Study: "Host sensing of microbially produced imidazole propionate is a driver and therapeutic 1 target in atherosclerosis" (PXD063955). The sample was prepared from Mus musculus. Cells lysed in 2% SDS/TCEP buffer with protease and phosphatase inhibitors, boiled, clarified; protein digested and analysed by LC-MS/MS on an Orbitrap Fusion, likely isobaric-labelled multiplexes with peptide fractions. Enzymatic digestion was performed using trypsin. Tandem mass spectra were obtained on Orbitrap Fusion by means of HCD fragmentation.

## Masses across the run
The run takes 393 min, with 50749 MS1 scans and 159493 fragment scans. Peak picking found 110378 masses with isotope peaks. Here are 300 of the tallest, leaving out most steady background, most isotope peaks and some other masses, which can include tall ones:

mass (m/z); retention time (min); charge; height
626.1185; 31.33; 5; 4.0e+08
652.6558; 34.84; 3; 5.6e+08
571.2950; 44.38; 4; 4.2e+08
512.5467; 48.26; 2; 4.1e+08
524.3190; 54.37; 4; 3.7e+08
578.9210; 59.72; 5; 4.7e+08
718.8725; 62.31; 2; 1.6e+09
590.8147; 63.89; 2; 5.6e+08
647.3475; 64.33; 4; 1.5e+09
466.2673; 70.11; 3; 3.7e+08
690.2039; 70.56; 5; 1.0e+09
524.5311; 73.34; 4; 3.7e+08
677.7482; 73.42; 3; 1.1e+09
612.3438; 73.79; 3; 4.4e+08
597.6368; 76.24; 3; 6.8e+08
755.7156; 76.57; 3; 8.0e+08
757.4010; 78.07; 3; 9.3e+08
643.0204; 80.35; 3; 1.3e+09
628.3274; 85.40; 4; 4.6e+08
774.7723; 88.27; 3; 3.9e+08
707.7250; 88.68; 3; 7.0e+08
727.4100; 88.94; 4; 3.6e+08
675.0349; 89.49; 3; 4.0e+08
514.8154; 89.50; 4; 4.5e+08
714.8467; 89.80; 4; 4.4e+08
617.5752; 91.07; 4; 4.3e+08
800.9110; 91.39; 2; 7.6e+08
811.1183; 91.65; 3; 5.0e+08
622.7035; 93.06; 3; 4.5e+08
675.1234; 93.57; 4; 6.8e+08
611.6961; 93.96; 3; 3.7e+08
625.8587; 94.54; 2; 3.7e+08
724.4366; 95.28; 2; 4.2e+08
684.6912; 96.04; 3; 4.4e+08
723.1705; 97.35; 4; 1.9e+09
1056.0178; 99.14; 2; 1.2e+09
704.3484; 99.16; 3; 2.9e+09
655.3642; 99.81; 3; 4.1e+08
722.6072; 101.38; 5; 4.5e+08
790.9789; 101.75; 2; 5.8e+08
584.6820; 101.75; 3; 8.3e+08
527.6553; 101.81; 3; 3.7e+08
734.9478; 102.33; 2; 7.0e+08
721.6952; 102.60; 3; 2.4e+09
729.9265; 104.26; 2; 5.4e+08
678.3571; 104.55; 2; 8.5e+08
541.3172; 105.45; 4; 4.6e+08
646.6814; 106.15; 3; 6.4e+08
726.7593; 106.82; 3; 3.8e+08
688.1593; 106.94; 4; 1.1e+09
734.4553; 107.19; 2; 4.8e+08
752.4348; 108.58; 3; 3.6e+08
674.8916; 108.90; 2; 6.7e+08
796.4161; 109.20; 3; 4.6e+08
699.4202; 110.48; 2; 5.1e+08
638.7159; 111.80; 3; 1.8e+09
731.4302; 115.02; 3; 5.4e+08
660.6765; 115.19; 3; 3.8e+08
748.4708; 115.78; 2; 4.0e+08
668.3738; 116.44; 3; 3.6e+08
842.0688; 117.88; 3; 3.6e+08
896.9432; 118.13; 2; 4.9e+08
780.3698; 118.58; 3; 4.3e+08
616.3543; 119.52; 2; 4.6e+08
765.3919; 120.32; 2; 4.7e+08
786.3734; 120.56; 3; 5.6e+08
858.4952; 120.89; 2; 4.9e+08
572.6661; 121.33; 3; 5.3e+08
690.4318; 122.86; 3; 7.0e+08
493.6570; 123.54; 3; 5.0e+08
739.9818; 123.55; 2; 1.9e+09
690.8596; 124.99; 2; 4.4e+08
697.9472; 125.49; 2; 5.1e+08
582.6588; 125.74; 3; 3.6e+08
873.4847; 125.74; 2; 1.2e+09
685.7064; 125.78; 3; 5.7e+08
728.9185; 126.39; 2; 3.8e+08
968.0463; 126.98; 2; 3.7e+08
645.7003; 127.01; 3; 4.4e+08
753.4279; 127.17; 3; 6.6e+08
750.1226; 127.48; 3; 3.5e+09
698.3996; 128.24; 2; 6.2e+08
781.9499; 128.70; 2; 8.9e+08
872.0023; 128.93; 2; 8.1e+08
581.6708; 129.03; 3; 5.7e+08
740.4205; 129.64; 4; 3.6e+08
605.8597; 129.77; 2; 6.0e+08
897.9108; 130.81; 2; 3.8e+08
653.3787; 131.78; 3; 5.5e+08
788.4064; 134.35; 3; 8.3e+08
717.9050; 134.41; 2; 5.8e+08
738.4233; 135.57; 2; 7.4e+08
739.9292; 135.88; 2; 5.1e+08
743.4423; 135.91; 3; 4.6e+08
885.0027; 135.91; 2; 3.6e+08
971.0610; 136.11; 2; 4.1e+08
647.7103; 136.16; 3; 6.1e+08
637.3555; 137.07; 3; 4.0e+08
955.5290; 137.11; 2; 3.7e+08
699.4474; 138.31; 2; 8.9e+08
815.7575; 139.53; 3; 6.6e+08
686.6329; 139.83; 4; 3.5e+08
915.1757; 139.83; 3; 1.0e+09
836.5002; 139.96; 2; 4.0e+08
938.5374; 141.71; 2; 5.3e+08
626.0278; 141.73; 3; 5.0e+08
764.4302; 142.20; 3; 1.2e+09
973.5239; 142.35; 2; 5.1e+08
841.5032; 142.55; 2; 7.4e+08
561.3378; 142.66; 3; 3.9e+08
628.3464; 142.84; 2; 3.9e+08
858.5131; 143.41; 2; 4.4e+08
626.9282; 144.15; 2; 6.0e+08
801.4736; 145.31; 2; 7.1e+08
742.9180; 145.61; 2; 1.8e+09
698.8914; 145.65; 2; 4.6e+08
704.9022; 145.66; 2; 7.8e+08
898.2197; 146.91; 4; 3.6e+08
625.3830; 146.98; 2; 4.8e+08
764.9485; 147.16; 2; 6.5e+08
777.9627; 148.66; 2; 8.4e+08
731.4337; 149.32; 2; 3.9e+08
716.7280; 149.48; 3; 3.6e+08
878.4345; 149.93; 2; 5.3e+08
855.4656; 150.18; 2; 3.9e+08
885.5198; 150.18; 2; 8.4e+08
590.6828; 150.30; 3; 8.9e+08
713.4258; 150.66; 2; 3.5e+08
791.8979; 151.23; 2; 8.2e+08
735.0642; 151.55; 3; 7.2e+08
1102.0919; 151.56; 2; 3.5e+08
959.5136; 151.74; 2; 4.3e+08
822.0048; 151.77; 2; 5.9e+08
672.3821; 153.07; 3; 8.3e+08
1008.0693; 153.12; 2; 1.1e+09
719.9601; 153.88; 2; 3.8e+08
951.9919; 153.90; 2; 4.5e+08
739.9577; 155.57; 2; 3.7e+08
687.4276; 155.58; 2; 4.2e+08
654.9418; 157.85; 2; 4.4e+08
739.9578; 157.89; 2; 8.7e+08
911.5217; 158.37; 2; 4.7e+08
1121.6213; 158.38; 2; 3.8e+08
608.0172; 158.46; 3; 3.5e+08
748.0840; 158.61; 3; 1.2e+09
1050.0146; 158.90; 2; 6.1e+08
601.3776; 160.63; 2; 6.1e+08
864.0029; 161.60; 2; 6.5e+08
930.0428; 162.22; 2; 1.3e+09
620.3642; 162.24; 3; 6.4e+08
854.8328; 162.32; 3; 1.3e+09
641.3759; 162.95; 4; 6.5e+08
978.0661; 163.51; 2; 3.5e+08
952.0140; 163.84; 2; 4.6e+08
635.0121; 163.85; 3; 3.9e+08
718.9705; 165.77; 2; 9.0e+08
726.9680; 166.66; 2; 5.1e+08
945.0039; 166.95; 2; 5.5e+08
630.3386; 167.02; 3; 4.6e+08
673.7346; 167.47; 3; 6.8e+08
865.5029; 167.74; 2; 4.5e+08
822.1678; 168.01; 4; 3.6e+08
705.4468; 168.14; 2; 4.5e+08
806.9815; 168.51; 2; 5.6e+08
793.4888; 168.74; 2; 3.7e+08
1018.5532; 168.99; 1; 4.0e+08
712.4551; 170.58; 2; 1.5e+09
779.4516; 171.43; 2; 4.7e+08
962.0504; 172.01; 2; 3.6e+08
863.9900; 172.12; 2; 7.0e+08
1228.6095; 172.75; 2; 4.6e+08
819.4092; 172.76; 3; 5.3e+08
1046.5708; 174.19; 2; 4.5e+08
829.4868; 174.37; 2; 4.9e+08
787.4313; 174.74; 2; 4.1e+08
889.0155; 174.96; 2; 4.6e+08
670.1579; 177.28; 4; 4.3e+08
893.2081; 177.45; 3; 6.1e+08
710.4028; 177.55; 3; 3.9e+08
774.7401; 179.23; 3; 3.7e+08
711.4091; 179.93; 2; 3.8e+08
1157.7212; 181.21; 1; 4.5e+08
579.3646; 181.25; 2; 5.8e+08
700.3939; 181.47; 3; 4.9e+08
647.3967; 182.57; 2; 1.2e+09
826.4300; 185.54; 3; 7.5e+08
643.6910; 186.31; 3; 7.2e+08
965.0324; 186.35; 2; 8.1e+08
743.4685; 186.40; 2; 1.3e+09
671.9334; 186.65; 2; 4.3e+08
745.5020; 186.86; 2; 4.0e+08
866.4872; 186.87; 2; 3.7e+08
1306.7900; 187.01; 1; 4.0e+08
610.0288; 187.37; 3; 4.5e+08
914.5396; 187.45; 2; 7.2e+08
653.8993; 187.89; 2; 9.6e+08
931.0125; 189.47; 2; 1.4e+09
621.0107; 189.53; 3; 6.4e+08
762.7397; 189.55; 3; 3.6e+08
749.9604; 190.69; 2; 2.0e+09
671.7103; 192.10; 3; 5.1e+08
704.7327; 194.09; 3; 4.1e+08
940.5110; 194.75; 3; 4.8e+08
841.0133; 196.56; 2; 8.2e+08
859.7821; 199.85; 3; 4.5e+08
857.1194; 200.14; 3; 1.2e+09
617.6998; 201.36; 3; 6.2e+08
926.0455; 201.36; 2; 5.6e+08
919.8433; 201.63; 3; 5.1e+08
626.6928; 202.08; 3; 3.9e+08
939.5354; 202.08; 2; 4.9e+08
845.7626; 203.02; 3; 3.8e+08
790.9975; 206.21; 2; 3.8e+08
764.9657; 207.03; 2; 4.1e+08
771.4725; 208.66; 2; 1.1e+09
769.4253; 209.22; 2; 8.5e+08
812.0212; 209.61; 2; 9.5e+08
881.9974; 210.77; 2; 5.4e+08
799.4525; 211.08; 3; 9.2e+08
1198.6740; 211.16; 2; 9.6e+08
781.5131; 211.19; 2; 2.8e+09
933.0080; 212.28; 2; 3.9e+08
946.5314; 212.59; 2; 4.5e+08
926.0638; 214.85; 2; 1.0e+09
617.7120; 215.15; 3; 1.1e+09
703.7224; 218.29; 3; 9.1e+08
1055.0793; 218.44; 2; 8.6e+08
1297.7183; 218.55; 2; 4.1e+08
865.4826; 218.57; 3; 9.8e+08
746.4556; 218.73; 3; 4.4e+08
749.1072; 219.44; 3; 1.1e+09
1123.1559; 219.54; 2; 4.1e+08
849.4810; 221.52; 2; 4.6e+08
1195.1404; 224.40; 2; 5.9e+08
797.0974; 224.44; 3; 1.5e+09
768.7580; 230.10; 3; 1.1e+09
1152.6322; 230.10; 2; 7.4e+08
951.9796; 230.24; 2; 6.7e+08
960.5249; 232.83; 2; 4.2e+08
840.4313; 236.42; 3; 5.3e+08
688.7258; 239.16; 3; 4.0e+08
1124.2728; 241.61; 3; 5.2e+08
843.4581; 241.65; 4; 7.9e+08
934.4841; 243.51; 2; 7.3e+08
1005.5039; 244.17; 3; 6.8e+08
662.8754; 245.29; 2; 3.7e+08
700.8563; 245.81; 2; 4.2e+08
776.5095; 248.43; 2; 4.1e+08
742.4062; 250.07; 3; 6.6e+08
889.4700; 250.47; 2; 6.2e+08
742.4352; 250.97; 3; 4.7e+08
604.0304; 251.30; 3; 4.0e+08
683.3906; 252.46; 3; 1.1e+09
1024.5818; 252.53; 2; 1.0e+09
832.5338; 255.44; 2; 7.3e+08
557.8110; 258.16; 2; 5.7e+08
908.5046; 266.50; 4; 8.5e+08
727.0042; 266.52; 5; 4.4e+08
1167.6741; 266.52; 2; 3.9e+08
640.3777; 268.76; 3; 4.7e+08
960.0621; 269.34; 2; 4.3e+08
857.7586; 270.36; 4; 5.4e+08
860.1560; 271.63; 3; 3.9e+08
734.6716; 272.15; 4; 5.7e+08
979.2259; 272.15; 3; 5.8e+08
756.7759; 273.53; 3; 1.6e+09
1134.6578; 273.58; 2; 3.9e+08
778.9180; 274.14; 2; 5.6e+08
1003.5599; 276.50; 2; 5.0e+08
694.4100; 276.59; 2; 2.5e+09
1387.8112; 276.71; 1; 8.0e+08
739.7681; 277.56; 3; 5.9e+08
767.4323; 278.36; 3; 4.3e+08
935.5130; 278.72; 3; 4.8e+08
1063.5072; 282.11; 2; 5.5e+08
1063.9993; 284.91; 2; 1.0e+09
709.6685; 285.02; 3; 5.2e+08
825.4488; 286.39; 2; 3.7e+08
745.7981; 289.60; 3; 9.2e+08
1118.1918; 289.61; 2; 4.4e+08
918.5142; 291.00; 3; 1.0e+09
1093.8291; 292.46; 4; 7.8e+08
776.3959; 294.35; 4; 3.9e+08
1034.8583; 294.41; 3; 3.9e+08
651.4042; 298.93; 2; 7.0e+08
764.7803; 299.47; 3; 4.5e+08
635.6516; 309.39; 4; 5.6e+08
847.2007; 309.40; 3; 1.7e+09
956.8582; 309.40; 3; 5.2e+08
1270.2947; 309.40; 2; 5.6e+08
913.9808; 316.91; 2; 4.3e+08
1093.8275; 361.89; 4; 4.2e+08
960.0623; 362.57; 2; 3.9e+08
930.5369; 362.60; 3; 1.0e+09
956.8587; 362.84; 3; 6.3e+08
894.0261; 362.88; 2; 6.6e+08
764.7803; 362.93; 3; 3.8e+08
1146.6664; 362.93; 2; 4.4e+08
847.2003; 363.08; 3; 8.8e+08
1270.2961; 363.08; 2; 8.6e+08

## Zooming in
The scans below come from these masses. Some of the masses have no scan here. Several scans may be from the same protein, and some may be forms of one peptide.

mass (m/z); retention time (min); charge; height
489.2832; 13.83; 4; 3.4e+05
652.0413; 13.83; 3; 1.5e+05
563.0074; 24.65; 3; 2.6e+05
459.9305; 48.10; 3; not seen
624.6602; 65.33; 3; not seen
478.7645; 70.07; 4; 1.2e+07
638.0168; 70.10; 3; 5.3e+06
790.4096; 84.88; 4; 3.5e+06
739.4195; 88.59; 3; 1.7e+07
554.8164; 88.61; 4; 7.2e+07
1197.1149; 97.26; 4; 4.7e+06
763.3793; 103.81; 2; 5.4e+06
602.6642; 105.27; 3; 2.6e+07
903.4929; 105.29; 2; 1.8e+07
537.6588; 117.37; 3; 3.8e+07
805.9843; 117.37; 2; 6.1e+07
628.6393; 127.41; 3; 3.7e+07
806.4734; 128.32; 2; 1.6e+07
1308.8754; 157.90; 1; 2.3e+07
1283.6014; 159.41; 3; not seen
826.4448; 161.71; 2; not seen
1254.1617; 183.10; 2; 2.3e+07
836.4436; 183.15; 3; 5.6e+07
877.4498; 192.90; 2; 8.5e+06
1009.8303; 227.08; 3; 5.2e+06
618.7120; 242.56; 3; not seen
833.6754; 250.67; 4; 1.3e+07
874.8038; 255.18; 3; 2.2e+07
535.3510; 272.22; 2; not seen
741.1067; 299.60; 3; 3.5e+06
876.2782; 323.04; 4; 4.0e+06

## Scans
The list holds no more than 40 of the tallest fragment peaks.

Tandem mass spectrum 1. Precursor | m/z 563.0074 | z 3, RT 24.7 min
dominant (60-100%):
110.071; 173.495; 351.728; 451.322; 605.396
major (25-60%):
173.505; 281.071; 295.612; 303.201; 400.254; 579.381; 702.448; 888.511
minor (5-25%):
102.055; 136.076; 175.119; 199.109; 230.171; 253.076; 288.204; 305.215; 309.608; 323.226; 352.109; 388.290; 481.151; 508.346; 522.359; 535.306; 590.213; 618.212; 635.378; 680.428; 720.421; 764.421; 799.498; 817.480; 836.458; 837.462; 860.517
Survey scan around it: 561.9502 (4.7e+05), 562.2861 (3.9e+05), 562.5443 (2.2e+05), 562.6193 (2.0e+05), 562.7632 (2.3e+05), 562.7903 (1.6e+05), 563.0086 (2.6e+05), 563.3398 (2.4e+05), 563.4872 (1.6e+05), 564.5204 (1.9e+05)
Interpreted peaks: 102.055 (E immonium) | 303.201 (y3++) | 305.215 (cleaved tag) | 351.728 (y4++) | 400.254 (y5++) | 451.322 (y1+) | 508.346 (y2+) | 605.396 (y3+) | 702.448 (y4+) | 720.421 (b4+) | 799.498 (y5+) | 817.480 (b5+) | 860.517 (a6+) | 888.511 (b6+)
Best candidate: TK[TMTpro]GEPAPPPGK[TMTpro]
Assignment confidence: confident, 99%
Protein: Zinc finger CCCH domain-containing protein 18 (Zc3h18, Q0P678)

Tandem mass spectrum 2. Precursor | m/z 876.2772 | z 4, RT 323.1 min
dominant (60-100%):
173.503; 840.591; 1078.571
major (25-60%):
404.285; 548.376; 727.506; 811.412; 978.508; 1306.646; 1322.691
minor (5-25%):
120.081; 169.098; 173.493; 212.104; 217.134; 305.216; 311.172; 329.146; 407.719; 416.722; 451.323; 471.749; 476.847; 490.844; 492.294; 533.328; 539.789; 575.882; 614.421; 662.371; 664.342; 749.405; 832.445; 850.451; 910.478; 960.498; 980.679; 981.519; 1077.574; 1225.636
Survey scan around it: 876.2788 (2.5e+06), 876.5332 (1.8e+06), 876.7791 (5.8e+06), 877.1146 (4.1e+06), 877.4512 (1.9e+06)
Interpreted peaks: 305.216 (cleaved tag) | 311.172 (PNV internal) | 404.285 (b1+) | 451.323 (y1+) | 490.844 (y3++) | 548.376 (y2+) | 614.421 (b3+) | 727.506 (b4+) | 840.591 (b5+) | 980.679 (y3+)
Best candidate: [TMTpro]-VPLLLPNVSALESQIEMGNIVK[TMTpro]PK[TMTpro]
Assignment confidence: probable, 90%
Protein: Reticulon-4 (Rtn4, Q99P72)
Probable co-eluting peptide: [TMTpro]-VEESTQVGGDPFPAVFGDFLGR (3+), giving 492.294 (y4+) | 533.328 (b2+) | 662.371 (b3+) | 664.342 (y6+) | 749.405 (b4+) | 811.412 (y7+) | 850.451 (b5+) | 910.478 (y8+) | 978.508 (b6+) | 981.519 (y9+) | 1077.574 (b7+) | 1078.571 (y10+) | 1225.636 (y11+) | 1306.646 (b10+) | 1322.691 (y12+)

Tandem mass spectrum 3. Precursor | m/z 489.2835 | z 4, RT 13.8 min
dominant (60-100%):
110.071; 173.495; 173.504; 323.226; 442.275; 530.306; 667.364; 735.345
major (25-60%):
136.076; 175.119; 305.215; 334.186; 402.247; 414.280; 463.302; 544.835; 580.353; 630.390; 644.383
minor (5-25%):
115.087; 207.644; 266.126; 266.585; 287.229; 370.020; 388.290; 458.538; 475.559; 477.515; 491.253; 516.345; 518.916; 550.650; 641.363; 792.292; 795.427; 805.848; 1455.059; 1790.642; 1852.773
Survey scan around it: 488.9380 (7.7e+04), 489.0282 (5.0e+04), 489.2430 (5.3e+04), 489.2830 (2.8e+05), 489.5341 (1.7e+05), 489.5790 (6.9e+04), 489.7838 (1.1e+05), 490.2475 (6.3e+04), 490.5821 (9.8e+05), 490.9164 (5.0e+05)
Interpreted peaks: 110.071 (H immonium) | 136.076 (Y immonium) | 175.119 (y1+) | 305.215 (cleaved tag) | 334.186 (y5++) | 402.247 (y3+) | 463.302 (b3++) | 530.306 (y4+) | 544.835 (b4++) | 580.353 (b5++) | 644.383 (b6++) | 667.364 (y5+) | 795.427 (y6+)
Best candidate: [TMTpro]-K[TMTpro]TSYAQHQQVR
Assignment confidence: confident, 99%
Protein: Small ribosomal subunit protein eS1 (Rps3a, P97351)

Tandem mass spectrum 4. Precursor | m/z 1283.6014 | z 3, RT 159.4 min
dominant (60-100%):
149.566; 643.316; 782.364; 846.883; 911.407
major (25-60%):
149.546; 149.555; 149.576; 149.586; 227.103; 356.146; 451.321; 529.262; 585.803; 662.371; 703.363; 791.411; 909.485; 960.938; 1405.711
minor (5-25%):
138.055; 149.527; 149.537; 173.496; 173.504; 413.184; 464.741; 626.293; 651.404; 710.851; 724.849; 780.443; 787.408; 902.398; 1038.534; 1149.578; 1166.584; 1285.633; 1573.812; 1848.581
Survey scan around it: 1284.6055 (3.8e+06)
Interpreted peaks: 227.103 (PE internal) | 356.146 (PEE internal) | 451.321 (y1+) | 464.741 (b5++) | 529.262 (b6++) | 585.803 (b7++) | 643.316 (b8++) | 651.404 (y3+) | 662.371 (b3+) | 703.363 (y10++) | 724.849 (b9++) | 780.443 (y4+) | 782.364 (b10++) | 787.408 (y12++) | 791.411 (b4+) | 846.883 (b11++) | 902.398 (b12-H2O++) | 909.485 (y5+) | 911.407 (b12++) | 960.938 (b13++) | 1038.534 (y6+) | 1166.584 (y7+) | 1285.633 (b8+) | 1405.711 (y10+) | 1573.812 (y12+)
Best candidate: [TMTpro]-ELDEHELDYDEEVPEEPAPAAQEEEAEK[TMTpro]
Assignment confidence: confident, 99%
Protein: Zinc finger CCCH domain-containing protein 18 (Zc3h18, Q0P678)

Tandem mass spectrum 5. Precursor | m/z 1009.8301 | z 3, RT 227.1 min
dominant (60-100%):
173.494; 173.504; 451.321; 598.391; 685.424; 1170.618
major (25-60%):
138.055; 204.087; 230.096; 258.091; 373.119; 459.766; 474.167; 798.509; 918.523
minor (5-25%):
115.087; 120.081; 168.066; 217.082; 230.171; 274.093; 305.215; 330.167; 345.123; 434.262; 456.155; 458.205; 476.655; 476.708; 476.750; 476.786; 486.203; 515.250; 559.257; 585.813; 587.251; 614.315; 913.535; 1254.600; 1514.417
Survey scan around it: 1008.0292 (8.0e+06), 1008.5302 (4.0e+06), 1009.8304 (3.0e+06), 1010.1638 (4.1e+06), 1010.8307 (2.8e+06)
Interpreted peaks: 120.081 (F immonium) | 217.082 (b2+) | 305.215 (cleaved tag) | 330.167 (b3+) | 345.123 (PC[Carbamidomethyl]S internal) | 373.119 (PC[Carbamidomethyl]D internal) | 451.321 (y1+) | 458.205 (SLPC[Carbamidomethyl] internal) | 474.167 (PC[Carbamidomethyl]SE internal) | 486.203 (LPC[Carbamidomethyl]D internal) | 515.250 (b5+) | 585.813 (y7++) | 587.251 (PC[Carbamidomethyl]SEL internal) | 598.391 (y2+) | 614.315 (b6+) | 685.424 (y3+) | 798.509 (y4+) | 913.535 (y5+) | 1170.618 (y7+) | 1254.600 (b13-NH3+)
Best candidate: SEIANVQSGANSLPC[Carbamidomethyl]SELPC[Carbamidomethyl]DLSFK[TMTpro]
Assignment confidence: probable, 90%
Protein: Reticulon-4 (Rtn4, Q99P72)

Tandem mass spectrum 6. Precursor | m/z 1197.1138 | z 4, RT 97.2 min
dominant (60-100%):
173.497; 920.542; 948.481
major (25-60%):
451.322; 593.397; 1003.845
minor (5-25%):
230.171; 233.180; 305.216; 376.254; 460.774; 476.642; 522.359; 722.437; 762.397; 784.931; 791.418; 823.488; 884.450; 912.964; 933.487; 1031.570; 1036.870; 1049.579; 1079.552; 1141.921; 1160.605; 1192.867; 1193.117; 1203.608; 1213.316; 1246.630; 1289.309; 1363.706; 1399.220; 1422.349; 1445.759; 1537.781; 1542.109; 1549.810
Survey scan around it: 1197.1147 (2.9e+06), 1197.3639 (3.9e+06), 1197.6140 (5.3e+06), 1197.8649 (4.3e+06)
Interpreted peaks: 305.216 (cleaved tag) | 376.254 (b1+) | 451.322 (y1+) | 460.774 (y6++) | 522.359 (y2+) | 593.397 (y3+) | 722.437 (y4+) | 762.397 (b5+) | 791.418 (b9++) | 823.488 (y5+) | 884.450 (b11++) | 912.964 (b12++) | 920.542 (y6+) | 948.481 (b13++) | 1003.845 (b21+++) | 1031.570 (y7-H2O+) | 1036.870 (b22+++) | 1049.579 (y7+) | 1079.552 (b23+++) | 1160.605 (b26+++) | 1192.867 (p-NH3++++) | 1193.117 (p-NH3++++ M+1) | 1203.608 (b27+++) | 1289.309 (b29+++) | 1363.706 (y10+) | 1399.220 (b19++) | 1445.759 (y22++) | 1549.810 (y12+)
Best candidate: [TMTpro]-AGAEEEEEK[TMTpro]GEGAPGEEGK[TMTpro]PDVQSVGEQEPTEAAK[TMTpro]
Assignment confidence: confident, 99%
Protein: Zinc finger CCCH domain-containing protein 18 (Zc3h18, Q0P678)

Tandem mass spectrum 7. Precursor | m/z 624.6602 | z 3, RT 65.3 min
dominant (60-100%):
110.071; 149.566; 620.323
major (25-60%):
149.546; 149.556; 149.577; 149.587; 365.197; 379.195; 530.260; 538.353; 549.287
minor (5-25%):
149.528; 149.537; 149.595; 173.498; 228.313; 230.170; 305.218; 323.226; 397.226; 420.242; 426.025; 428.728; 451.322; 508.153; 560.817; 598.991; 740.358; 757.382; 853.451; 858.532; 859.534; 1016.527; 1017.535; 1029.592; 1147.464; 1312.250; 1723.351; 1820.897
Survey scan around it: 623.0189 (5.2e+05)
Interpreted peaks: 110.071 (H immonium) | 305.218 (cleaved tag) | 379.195 (b4++) | 420.242 (b1+) | 428.728 (b5++) | 451.322 (y1+) | 538.353 (y2+) | 549.287 (b2+) | 620.323 (b3+) | 757.382 (b4+) | 1016.527 (y6+) | 1017.535 (y6+ M+1)
Best candidate: [TMTpro]-DEAHVSDEFSK[TMTpro]
Assignment confidence: confident, 99%
Protein: Reticulon-4 (Rtn4, Q99P72)

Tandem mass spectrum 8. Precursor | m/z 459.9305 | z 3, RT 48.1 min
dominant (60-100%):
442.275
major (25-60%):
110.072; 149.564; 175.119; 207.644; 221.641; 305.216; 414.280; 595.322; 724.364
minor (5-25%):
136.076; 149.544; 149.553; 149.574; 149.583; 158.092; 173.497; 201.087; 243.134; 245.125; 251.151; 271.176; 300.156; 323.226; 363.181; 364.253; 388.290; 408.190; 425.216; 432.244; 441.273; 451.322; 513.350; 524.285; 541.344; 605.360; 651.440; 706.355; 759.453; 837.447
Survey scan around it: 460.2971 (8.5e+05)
Interpreted peaks: 110.072 (H immonium) | 136.076 (Y immonium) | 158.092 (y1-NH3+) | 175.119 (y1+) | 201.087 (EA internal) | 221.641 (b1++) | 243.134 (IE internal) | 245.125 (y2-NH3+) | 271.176 (b2++) | 300.156 (EAV internal) | 305.216 (cleaved tag) | 408.190 (y3-NH3+) | 414.280 (a1+) | 425.216 (y3+) | 442.275 (b1+) | 513.350 (a2+) | 524.285 (y4+) | 541.344 (b2+) | 595.322 (y5+) | 706.355 (y6-H2O+) | 724.364 (y6+) | 837.447 (y7+)
Best candidate: [TMTpro]-HVIEAVYSR
Assignment confidence: confident, 99%
Protein: Protein phosphatase 1B (Ppm1b, P36993)

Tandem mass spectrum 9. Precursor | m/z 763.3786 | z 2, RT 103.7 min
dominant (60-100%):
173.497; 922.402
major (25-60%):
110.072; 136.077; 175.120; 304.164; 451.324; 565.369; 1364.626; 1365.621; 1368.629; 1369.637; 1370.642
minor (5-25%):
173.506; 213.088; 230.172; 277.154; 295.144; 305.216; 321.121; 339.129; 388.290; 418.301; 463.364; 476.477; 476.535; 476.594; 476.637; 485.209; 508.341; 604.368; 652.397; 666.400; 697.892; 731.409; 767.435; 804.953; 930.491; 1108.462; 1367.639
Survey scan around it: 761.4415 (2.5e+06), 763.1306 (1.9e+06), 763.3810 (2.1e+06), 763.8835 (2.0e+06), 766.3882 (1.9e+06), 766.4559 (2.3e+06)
Interpreted peaks: 136.077 (Y immonium) | 175.120 (y1+) | 304.164 (y2+) | 305.216 (cleaved tag) | 418.301 (b1+) | 604.368 (b3+) | 767.435 (b4+) | 922.402 (y6+) | 930.491 (b5+) | 1108.462 (y8+)
Best candidate: [TMTpro]-IADYYYEER
Assignment confidence: confident, 99%
Protein: Nucleoporin NUP188 (Nup188, Q6ZQH8)

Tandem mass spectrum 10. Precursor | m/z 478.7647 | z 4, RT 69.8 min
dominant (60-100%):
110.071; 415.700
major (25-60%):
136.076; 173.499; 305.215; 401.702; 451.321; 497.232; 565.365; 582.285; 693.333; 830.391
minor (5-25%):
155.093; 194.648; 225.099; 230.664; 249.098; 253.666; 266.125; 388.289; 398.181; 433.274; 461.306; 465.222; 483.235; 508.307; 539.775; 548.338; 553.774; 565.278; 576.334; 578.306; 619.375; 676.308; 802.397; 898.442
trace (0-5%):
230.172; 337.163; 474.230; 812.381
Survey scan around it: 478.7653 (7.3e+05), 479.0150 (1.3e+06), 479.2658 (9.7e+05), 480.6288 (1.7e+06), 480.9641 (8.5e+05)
Interpreted peaks: 110.071 (H immonium) | 136.076 (Y immonium) | 249.098 (b2-NH3+) | 266.125 (b2+) | 305.215 (cleaved tag) | 337.163 (b3+) | 415.700 (b7++) | 451.321 (y1+) | 465.222 (b4+) | 497.232 (b8++) | 548.338 (y2-NH3+) | 553.774 (b9++) | 565.365 (y2+) | 578.306 (b5+) | 582.285 (b10++) | 619.375 (y3-NH3+) | 676.308 (b6-NH3+) | 693.333 (b6+) | 802.397 (a7+) | 812.381 (b7-H2O+) | 830.391 (b7+)
Best candidate: HQAQIDHYLGLANK[TMTpro]
Assignment confidence: confident, 99%
Protein: Reticulon-4 (Rtn4, Q99P72)

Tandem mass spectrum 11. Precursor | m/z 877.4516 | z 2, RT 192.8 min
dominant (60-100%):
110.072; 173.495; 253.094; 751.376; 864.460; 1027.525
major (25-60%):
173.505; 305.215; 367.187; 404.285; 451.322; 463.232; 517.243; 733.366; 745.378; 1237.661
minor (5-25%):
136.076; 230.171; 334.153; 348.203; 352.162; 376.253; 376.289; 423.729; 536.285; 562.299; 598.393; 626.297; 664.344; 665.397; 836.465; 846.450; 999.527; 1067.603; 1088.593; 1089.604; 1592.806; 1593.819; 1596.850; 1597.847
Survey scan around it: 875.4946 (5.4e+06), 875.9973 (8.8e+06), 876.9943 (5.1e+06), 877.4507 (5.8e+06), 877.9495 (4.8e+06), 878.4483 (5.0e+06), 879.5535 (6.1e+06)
Interpreted peaks: 110.072 (H immonium) | 136.076 (Y immonium) | 253.094 (HD internal) | 305.215 (cleaved tag) | 348.203 (PLH internal) | 352.162 (HDV internal) | 376.253 (b1+) | 463.232 (PLHD internal) | 517.243 (y4+) | 536.285 (b2+) | 562.299 (PLHDV internal) | 664.344 (b3+) | 733.366 (b4-H2O+) | 745.378 (b10++) | 751.376 (b4+) | 836.465 (a5+) | 846.450 (b5-H2O+) | 864.460 (b5+) | 999.527 (a6+) | 1027.525 (b6+) | 1237.661 (b8+)
Best candidate: [TMTpro]-AC[Carbamidomethyl]QSIYPLHDVF
Assignment confidence: confident, 99%
Protein: Small ribosomal subunit protein eS1 (Rps3a, P97351)

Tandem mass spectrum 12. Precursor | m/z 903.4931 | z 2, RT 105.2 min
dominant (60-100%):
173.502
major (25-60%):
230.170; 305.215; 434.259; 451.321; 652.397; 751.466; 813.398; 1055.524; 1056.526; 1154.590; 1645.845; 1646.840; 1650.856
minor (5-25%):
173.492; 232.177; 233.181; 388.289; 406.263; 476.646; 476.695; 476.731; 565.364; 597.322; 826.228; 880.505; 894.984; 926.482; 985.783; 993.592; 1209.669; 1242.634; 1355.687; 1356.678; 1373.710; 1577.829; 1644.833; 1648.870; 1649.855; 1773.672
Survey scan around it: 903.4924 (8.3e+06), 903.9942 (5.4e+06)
Interpreted peaks: 305.215 (cleaved tag) | 406.263 (a1+) | 434.259 (b1+) | 451.321 (y1+) | 565.364 (y2+) | 597.322 (b2+) | 652.397 (y3+) | 751.466 (y4+) | 813.398 (b4+) | 880.505 (y5+) | 894.984 (p-NH3++) | 926.482 (b5+) | 993.592 (y6+) | 1055.524 (b6+) | 1056.526 (b6+ M+1) | 1154.590 (b7+) | 1209.669 (y8+)
Best candidate: [TMTpro]-EYTDLEVSNK[TMTpro]
Assignment confidence: confident, 99%
Protein: Reticulon-4 (Rtn4, Q99P72)

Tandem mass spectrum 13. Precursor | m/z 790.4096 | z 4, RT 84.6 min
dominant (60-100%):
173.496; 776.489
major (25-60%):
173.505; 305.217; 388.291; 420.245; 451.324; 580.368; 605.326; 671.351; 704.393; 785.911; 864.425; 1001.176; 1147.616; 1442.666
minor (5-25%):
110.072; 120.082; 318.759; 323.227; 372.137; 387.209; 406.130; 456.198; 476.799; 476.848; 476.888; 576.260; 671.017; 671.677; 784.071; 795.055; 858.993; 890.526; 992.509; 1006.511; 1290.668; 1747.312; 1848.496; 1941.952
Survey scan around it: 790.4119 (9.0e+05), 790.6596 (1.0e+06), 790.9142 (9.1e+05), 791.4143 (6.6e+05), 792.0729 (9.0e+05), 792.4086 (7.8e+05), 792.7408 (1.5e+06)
Interpreted peaks: 110.072 (H immonium) | 120.082 (F immonium) | 305.217 (cleaved tag) | 372.137 (PC[Carbamidomethyl]N internal) | 420.245 (b1+) | 451.324 (y1+) | 580.368 (y2+) | 605.326 (b3+) | 671.351 (b12+++) | 704.393 (b4+) | 776.489 (y4+) | 785.911 (p-H2O++++) | 795.055 (b15+++) | 858.993 (y9++) | 864.425 (b5+) | 890.526 (y5+) | 1006.511 (b12++) | 1147.616 (y7+) | 1442.666 (b10+)
Best candidate: [TMTpro]-N[Deamidated]GQVC[Carbamidomethyl]FSTQDHK[TMTpro]PC[Carbamidomethyl]NPVEK[TMTpro]
Assignment confidence: confident, 99%
Protein: Protein phosphatase 1B (Ppm1b, P36993)

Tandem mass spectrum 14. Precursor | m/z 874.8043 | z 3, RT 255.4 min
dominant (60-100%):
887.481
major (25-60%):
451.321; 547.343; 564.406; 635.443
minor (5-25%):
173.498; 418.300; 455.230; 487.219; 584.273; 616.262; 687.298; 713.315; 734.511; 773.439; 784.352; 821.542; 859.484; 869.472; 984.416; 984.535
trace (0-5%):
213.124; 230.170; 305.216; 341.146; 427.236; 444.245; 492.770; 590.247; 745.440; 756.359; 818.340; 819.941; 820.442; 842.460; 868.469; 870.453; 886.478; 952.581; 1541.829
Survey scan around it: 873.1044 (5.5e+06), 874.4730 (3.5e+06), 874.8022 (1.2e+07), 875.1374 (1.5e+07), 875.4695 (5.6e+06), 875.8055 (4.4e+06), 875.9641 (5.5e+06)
Interpreted peaks: 305.216 (cleaved tag) | 341.146 (PEN internal) | 418.300 (b1+) | 451.321 (y1+) | 455.230 (PPPY internal) | 487.219 (PPYE internal) | 547.343 (b2+) | 564.406 (y2+) | 584.273 (PPPYE internal) | 590.247 (PYEEA internal) | 616.262 (PPYEE internal) | 635.443 (y3+) | 687.298 (PPYEEA internal) | 713.315 (PPPYEE internal) | 734.511 (y4+) | 745.440 (a4+) | 773.439 (b4+) | 819.941 (y12++) | 820.442 (y12++ M+1) | 821.542 (y5+) | 859.484 (a5+) | 868.469 (y13++) | 869.472 (b5-H2O+) | 870.453 (b5-NH3+) | 887.481 (b5+) | 952.581 (y6+) | 984.535 (b6+) | 1541.829 (y11+)
Best candidate: [TMTpro]-LEPENPPPYEEAMSVALK[TMTpro]
Assignment confidence: confident, 99%
Protein: Reticulon-4 (Rtn4, Q99P72)

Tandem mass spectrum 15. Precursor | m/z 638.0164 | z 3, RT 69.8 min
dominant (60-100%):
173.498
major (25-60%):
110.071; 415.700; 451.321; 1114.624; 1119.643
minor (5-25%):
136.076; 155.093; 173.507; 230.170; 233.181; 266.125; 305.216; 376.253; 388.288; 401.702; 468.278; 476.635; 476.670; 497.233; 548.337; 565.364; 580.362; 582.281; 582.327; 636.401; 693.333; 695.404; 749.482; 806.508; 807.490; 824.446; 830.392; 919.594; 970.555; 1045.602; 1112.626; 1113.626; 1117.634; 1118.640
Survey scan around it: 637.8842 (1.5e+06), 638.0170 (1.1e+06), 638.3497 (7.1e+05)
The same neutral mass as scan 10, at another charge and at about the same time. The peaks in common include scan 10's b2+, b6+, b7+, b7++, b8++, b10++, y1+ and y2+.
Interpreted peaks: 110.071 (H immonium) | 136.076 (Y immonium) | 266.125 (b2+) | 305.216 (cleaved tag) | 415.700 (b7++) | 451.321 (y1+) | 497.233 (b8++) | 548.337 (y2-NH3+) | 565.364 (y2+) | 582.281 (b10++) | 636.401 (y3+) | 693.333 (b6+) | 749.482 (y4+) | 806.508 (y5+) | 830.392 (b7+) | 919.594 (y6+)
Best candidate: HQAQIDHYLGLANK[TMTpro]
Assignment confidence: confident, 99%
Protein: Reticulon-4 (Rtn4, Q99P72)

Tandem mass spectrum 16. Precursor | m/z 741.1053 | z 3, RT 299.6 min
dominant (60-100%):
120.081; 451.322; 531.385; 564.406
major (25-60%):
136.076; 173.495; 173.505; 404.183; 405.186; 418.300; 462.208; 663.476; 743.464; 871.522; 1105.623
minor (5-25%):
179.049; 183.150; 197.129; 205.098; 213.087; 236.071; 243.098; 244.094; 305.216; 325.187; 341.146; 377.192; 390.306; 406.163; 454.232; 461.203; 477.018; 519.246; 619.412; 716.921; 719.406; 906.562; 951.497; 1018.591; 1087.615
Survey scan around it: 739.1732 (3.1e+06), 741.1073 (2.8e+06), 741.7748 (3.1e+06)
Interpreted peaks: 120.081 (F immonium) | 213.087 (PD internal) | 244.094 (DQ internal) | 305.216 (cleaved tag) | 325.187 (PLN internal) | 341.146 (PDQ internal) | 390.306 (a1+) | 418.300 (b1+) | 451.322 (y1+) | 454.232 (LPDQ internal) | 531.385 (b2+) | 564.406 (y2+) | 663.476 (y3+) | 743.464 (b4+) | 871.522 (b5+) | 906.562 (y5+) | 1018.591 (b6+) | 1087.615 (b7-H2O+) | 1105.623 (b7+)
Best candidate: [TMTpro]-ILPDQFSPLNEVLK[TMTpro]
Assignment confidence: confident, 99%
Protein: DmX-like protein 1 (Dmxl1, Q6PNC0)

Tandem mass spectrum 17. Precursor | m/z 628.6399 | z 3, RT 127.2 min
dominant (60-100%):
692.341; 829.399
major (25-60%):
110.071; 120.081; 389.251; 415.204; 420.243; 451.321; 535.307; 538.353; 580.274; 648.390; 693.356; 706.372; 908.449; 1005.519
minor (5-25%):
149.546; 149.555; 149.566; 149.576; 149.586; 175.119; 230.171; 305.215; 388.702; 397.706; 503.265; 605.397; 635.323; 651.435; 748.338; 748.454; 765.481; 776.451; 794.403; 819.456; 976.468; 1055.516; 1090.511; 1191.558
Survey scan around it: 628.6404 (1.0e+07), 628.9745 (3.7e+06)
Interpreted peaks: 110.071 (H immonium) | 120.081 (F immonium) | 175.119 (y1+) | 305.215 (cleaved tag) | 389.251 (y3+) | 415.204 (y7++) | 420.243 (b1+) | 580.274 (b2+) | 635.323 (y5+) | 692.341 (y6+) | 693.356 (b3+) | 748.338 (b10++) | 794.403 (b4+) | 829.399 (y7+) | 908.449 (b5+) | 976.468 (y8+) | 1055.516 (b6+) | 1090.511 (y9+) | 1191.558 (y10+)
Best candidate: [TMTpro]-N[Deamidated]C[Carbamidomethyl]LTNFHGMDLTR
Assignment confidence: confident, 99%
Protein: Small ribosomal subunit protein eS1 (Rps3a, P97351)

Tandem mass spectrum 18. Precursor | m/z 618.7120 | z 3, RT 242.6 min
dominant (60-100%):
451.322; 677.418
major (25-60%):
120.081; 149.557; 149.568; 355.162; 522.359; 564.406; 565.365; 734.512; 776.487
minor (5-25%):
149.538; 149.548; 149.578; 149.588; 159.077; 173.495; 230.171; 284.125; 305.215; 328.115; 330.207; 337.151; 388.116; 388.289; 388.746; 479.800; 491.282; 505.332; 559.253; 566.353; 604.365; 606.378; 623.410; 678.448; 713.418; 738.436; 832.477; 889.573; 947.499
Interpreted peaks: 305.215 (cleaved tag) | 451.322 (y1+) | 505.332 (b2+) | 565.365 (y2+) | 606.378 (b3+) | 677.418 (b4+) | 678.448 (y3+) | 776.487 (b5+) | 889.573 (b6+)
Best candidate: [TMTpro]-SLTAVLSAELNK[TMTpro]
Assignment confidence: confident, 99%
Protein: Reticulon-4 (Rtn4, Q99P72)

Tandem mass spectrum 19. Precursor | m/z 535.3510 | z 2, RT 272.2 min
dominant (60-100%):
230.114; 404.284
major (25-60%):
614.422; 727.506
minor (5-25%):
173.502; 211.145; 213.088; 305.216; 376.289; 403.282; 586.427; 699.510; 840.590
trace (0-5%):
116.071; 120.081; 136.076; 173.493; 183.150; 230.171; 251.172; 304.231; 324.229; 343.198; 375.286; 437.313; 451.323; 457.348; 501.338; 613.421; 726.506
Relative to scan 2, the neutral mass is about 2432.39 Da lighter. The peaks in common include that scan's b1+, b3+, b4+ and b5+.
Interpreted peaks: 183.150 (PL-CO internal) | 211.145 (PL internal) | 213.088 (y2-NH3+) | 230.114 (y2+) | 305.216 (cleaved tag) | 324.229 (PLL internal) | 343.198 (y3+) | 376.289 (a1+) | 404.284 (b1+) | 437.313 (PLLL internal) | 501.338 (b2+) | 586.427 (a3+) | 614.422 (b3+) | 699.510 (a4+) | 727.506 (b4+) | 840.590 (b5+)
Best candidate: [TMTpro]-VPLLLPN
Assignment confidence: probable, 95%
Protein: Reticulon-4 (Rtn4, Q99P72)

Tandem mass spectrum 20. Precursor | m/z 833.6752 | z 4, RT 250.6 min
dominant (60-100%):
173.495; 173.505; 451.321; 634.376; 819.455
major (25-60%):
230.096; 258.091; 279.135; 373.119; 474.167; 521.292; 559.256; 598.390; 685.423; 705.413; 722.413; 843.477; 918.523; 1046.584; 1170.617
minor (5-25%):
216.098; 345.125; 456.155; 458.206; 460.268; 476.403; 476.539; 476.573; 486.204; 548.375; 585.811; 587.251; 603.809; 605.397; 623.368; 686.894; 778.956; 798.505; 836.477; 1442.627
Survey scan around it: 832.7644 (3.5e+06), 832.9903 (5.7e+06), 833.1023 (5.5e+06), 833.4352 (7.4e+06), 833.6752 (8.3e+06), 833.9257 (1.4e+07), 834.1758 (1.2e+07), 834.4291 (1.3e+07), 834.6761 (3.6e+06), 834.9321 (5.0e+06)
Against scan 5, the neutral mass is about 304.20 Da heavier. Shared peaks include that scan's y1+, y2+, y3+, y4+, y7+ and y7++. Moved by the same mass: that scan's b2+ to 521.292, b3+ to 634.376, b5+ to 819.455, b6+ to 918.523.
Interpreted peaks: 216.098 (QS internal) | 230.096 (PC[Carbamidomethyl]-CO internal) | 258.091 (PC[Carbamidomethyl] internal) | 345.125 (PC[Carbamidomethyl]S internal) | 373.119 (PC[Carbamidomethyl]D internal) | 451.321 (y1+) | 458.206 (SLPC[Carbamidomethyl] internal) | 474.167 (PC[Carbamidomethyl]SE internal) | 486.204 (LPC[Carbamidomethyl]D internal) | 521.292 (b2+) | 585.811 (y7++) | 587.251 (PC[Carbamidomethyl]SEL internal) | 598.390 (y2+) | 634.376 (b3+) | 685.423 (y3+) | 705.413 (b4+) | 798.505 (y4+) | 819.455 (b5+) | 918.523 (b6+) | 1046.584 (b7+) | 1170.617 (y7+)
Best candidate: [TMTpro]-SEIANVQSGANSLPC[Carbamidomethyl]SELPC[Carbamidomethyl]DLSFK[TMTpro]
Assignment confidence: probable, 90%
Protein: Reticulon-4 (Rtn4, Q99P72)

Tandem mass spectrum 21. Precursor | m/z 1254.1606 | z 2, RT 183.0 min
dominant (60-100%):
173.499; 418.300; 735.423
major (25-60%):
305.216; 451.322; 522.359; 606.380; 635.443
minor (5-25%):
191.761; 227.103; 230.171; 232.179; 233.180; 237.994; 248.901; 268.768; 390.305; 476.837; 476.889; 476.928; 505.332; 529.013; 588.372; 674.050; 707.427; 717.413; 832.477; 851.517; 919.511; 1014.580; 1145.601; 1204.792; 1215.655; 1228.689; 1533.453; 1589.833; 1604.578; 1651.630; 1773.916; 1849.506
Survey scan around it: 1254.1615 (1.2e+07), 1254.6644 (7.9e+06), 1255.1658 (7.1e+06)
Interpreted peaks: 227.103 (EP internal) | 305.216 (cleaved tag) | 390.305 (a1+) | 418.300 (b1+) | 451.322 (y1+) | 505.332 (b2+) | 522.359 (y2+) | 588.372 (b3-H2O+) | 606.380 (b3+) | 635.443 (y3+) | 707.427 (a4+) | 717.413 (b4-H2O+) | 735.423 (b4+) | 832.477 (b5+) | 851.517 (y5+) | 919.511 (b6+) | 1014.580 (y6+) | 1145.601 (b8+) | 1215.655 (y8+)
Best candidate: [TMTpro]-LSTEPSPEFSNYSEIAK[TMTpro]
Assignment confidence: confident, 99%
Protein: Reticulon-4 (Rtn4, Q99P72)

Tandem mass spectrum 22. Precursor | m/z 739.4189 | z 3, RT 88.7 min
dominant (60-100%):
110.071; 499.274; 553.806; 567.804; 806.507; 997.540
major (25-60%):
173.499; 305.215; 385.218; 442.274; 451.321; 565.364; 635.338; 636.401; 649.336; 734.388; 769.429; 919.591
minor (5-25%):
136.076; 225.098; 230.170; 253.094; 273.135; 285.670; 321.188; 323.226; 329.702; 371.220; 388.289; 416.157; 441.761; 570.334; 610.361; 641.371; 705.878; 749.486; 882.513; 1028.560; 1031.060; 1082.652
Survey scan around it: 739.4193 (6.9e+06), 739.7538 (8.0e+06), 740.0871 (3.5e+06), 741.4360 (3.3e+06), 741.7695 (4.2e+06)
Compared with scan 10, this peptide measures about 304.21 Da heavier. The peaks in common include that scan's y1+ and y2+. Shifted by that mass: that scan's b2+ to 570.334, b3+ to 641.371, b4+ to 769.429, b5+ to 882.513, b6+ to 997.540.
Interpreted peaks: 110.071 (H immonium) | 136.076 (Y immonium) | 225.098 (DH-CO internal) | 253.094 (DH internal) | 285.670 (b2++) | 305.215 (cleaved tag) | 321.188 (b3++) | 385.218 (b4++) | 416.157 (DHY internal) | 441.761 (b5++) | 442.274 (b1+) | 451.321 (y1+) | 499.274 (b6++) | 565.364 (y2+) | 567.804 (b7++) | 570.334 (b2+) | 610.361 (y8++) | 636.401 (y3+) | 641.371 (b3+) | 649.336 (b8++) | 705.878 (b9++) | 734.388 (b10++) | 749.486 (y4+) | 769.429 (b4+) | 806.507 (y5+) | 882.513 (b5+) | 919.591 (y6+) | 997.540 (b6+) | 1082.652 (y7+)
Best candidate: [TMTpro]-HQAQIDHYLGLANK[TMTpro]
Assignment confidence: confident, 99%
Protein: Reticulon-4 (Rtn4, Q99P72)

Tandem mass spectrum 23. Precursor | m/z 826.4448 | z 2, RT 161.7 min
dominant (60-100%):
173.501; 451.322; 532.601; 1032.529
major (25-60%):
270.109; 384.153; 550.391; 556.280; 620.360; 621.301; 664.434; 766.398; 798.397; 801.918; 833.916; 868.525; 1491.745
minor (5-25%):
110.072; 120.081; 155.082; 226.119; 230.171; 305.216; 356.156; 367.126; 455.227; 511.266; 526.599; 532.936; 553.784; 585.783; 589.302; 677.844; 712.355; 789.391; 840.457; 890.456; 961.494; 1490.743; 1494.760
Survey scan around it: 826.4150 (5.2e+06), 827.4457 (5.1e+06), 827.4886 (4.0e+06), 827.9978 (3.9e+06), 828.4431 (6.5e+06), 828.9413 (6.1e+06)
Interpreted peaks: 305.216 (cleaved tag) | 620.360 (b3+) | 961.494 (y8+) | 1032.529 (y9+)
Best candidate: [TMTpro]-SLDAPSWPGVYR
Assignment confidence: possible, 60%
Protein: Nucleoporin NUP188 (Nup188, Q6ZQH8), if the peptide is right

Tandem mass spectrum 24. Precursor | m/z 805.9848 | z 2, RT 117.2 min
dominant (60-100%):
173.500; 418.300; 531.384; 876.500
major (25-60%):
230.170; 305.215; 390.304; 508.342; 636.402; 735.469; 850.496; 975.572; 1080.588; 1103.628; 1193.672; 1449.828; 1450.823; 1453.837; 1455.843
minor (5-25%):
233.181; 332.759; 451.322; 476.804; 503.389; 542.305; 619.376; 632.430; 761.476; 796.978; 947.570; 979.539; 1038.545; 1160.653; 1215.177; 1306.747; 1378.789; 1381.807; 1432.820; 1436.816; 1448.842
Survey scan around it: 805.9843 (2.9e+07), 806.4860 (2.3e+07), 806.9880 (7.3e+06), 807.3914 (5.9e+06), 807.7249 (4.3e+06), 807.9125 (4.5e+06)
Interpreted peaks: 305.215 (cleaved tag) | 390.304 (a1+) | 418.300 (b1+) | 451.322 (y1+) | 503.389 (a2+) | 508.342 (y2+) | 531.384 (b2+) | 619.376 (y3-NH3+) | 632.430 (b3+) | 636.402 (y3+) | 735.469 (y4+) | 761.476 (b4+) | 796.978 (p-H2O++) | 850.496 (y5+) | 876.500 (b5+) | 947.570 (a6+) | 975.572 (b6+) | 979.539 (y6+) | 1080.588 (y7+) | 1103.628 (b7+) | 1160.653 (b8+) | 1193.672 (y8+)
Best candidate: [TMTpro]-LITEDVQGK[TMTpro]
Assignment confidence: confident, 99%
Protein: Small ribosomal subunit protein eS1 (Rps3a, P97351)

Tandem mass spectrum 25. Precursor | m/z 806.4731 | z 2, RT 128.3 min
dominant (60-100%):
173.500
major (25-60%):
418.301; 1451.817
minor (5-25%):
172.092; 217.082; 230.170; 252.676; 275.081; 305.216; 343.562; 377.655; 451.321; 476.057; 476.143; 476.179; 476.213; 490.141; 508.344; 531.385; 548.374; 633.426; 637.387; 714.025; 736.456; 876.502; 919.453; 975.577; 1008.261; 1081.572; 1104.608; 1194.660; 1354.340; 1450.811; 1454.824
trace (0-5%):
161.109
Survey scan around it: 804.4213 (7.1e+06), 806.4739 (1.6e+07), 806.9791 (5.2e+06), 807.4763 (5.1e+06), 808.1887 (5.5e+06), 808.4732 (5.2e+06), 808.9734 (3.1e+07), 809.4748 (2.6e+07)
Against scan 24, the neutral mass is about 0.98 Da heavier. Recurring here: scan 24's b1+, b2+, b5+, b6+, y1+ and y2+. Shifted by that mass: that scan's b7+ to 1104.608, y3+ to 637.387, y4+ to 736.456, y7+ to 1081.572, y8+ to 1194.660.
Interpreted peaks: 305.216 (cleaved tag) | 418.301 (b1+) | 451.321 (y1+) | 508.344 (y2+) | 531.385 (b2+) | 637.387 (y3+) | 736.456 (y4+) | 876.502 (b5+) | 975.577 (b6+) | 1081.572 (y7+) | 1104.608 (b7+) | 1194.660 (y8+)
Best candidate: [TMTpro]-LITEDVQ[Deamidated]GK[TMTpro]
Assignment confidence: confident, 99%
Protein: Small ribosomal subunit protein eS1 (Rps3a, P97351)

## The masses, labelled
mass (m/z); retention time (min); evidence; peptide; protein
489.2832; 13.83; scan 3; [TMTpro]-K[TMTpro]TSYAQHQQVR; Rps3a
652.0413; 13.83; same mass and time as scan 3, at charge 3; [TMTpro]-K[TMTpro]TSYAQHQQVR; Rps3a
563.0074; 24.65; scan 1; TK[TMTpro]GEPAPPPGK[TMTpro]; Zc3h18
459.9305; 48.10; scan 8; [TMTpro]-HVIEAVYSR; Ppm1b
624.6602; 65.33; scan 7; [TMTpro]-DEAHVSDEFSK[TMTpro]; Rtn4
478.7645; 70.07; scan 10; HQAQIDHYLGLANK[TMTpro]; Rtn4
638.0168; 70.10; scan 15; HQAQIDHYLGLANK[TMTpro]; Rtn4
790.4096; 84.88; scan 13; [TMTpro]-N[Deamidated]GQVC[Carbamidomethyl]FSTQDHK[TMTpro]PC[Carbamidomethyl]NPVEK[TMTpro]; Ppm1b
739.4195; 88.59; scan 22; [TMTpro]-HQAQIDHYLGLANK[TMTpro]; Rtn4
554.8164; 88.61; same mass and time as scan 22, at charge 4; [TMTpro]-HQAQIDHYLGLANK[TMTpro]; Rtn4
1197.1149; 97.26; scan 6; [TMTpro]-AGAEEEEEK[TMTpro]GEGAPGEEGK[TMTpro]PDVQSVGEQEPTEAAK[TMTpro]; Zc3h18
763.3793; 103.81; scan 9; [TMTpro]-IADYYYEER; Nup188
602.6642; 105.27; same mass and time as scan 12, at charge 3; [TMTpro]-EYTDLEVSNK[TMTpro]; Rtn4
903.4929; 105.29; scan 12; [TMTpro]-EYTDLEVSNK[TMTpro]; Rtn4
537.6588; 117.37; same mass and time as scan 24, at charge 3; [TMTpro]-LITEDVQGK[TMTpro]; Rps3a
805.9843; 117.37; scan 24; [TMTpro]-LITEDVQGK[TMTpro]; Rps3a
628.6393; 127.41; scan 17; [TMTpro]-N[Deamidated]C[Carbamidomethyl]LTNFHGMDLTR; Rps3a
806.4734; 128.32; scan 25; [TMTpro]-LITEDVQ[Deamidated]GK[TMTpro]; Rps3a
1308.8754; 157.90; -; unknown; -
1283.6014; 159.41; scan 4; [TMTpro]-ELDEHELDYDEEVPEEPAPAAQEEEAEK[TMTpro]; Zc3h18
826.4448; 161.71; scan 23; [TMTpro]-SLDAPSWPGVYR (uncertain); Nup188, if the peptide is right
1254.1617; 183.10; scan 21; [TMTpro]-LSTEPSPEFSNYSEIAK[TMTpro]; Rtn4
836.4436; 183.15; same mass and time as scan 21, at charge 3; [TMTpro]-LSTEPSPEFSNYSEIAK[TMTpro]; Rtn4
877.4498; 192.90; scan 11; [TMTpro]-AC[Carbamidomethyl]QSIYPLHDVF; Rps3a
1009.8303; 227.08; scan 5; SEIANVQSGANSLPC[Carbamidomethyl]SELPC[Carbamidomethyl]DLSFK[TMTpro]; Rtn4
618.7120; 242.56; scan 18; [TMTpro]-SLTAVLSAELNK[TMTpro]; Rtn4
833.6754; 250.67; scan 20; [TMTpro]-SEIANVQSGANSLPC[Carbamidomethyl]SELPC[Carbamidomethyl]DLSFK[TMTpro]; Rtn4
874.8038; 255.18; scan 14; [TMTpro]-LEPENPPPYEEAMSVALK[TMTpro]; Rtn4
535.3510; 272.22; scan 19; [TMTpro]-VPLLLPN; Rtn4
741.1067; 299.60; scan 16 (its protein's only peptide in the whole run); [TMTpro]-ILPDQFSPLNEVLK[TMTpro]; Dmxl1 (rests on one peptide)
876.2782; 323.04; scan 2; [TMTpro]-VPLLLPNVSALESQIEMGNIVK[TMTpro]PK[TMTpro]; Rtn4

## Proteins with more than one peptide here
- Scans 1, 4 and 6: 3 peptides of Zinc finger CCCH domain-containing protein 18 (Zc3h18, Q0P678). These scans cover residues 118-180 and 617-627 of its 948 residues.
- Scans 2, 5, 7, 10, 12, 14, 15, 18, 19, 20, 21 and 22: 9 peptides of Reticulon-4 (Rtn4, Q99P72). These scans cover residues 630-647, 685-701, 860-894, 900-910, 918-941, 961-972 and 1128-1141 of its 1162 residues.
- Scans 3, 11, 17, 24 and 25: 4 peptides of Small ribosomal subunit protein eS1 (Rps3a, P97351). These scans cover residues 86-107, 152-162 and 200-211 of its 264 residues.
- Scans 8 and 13: 2 peptides of Protein phosphatase 1B (Ppm1b, P36993). These scans cover residues 159-177 and 361-369 of its 390 residues.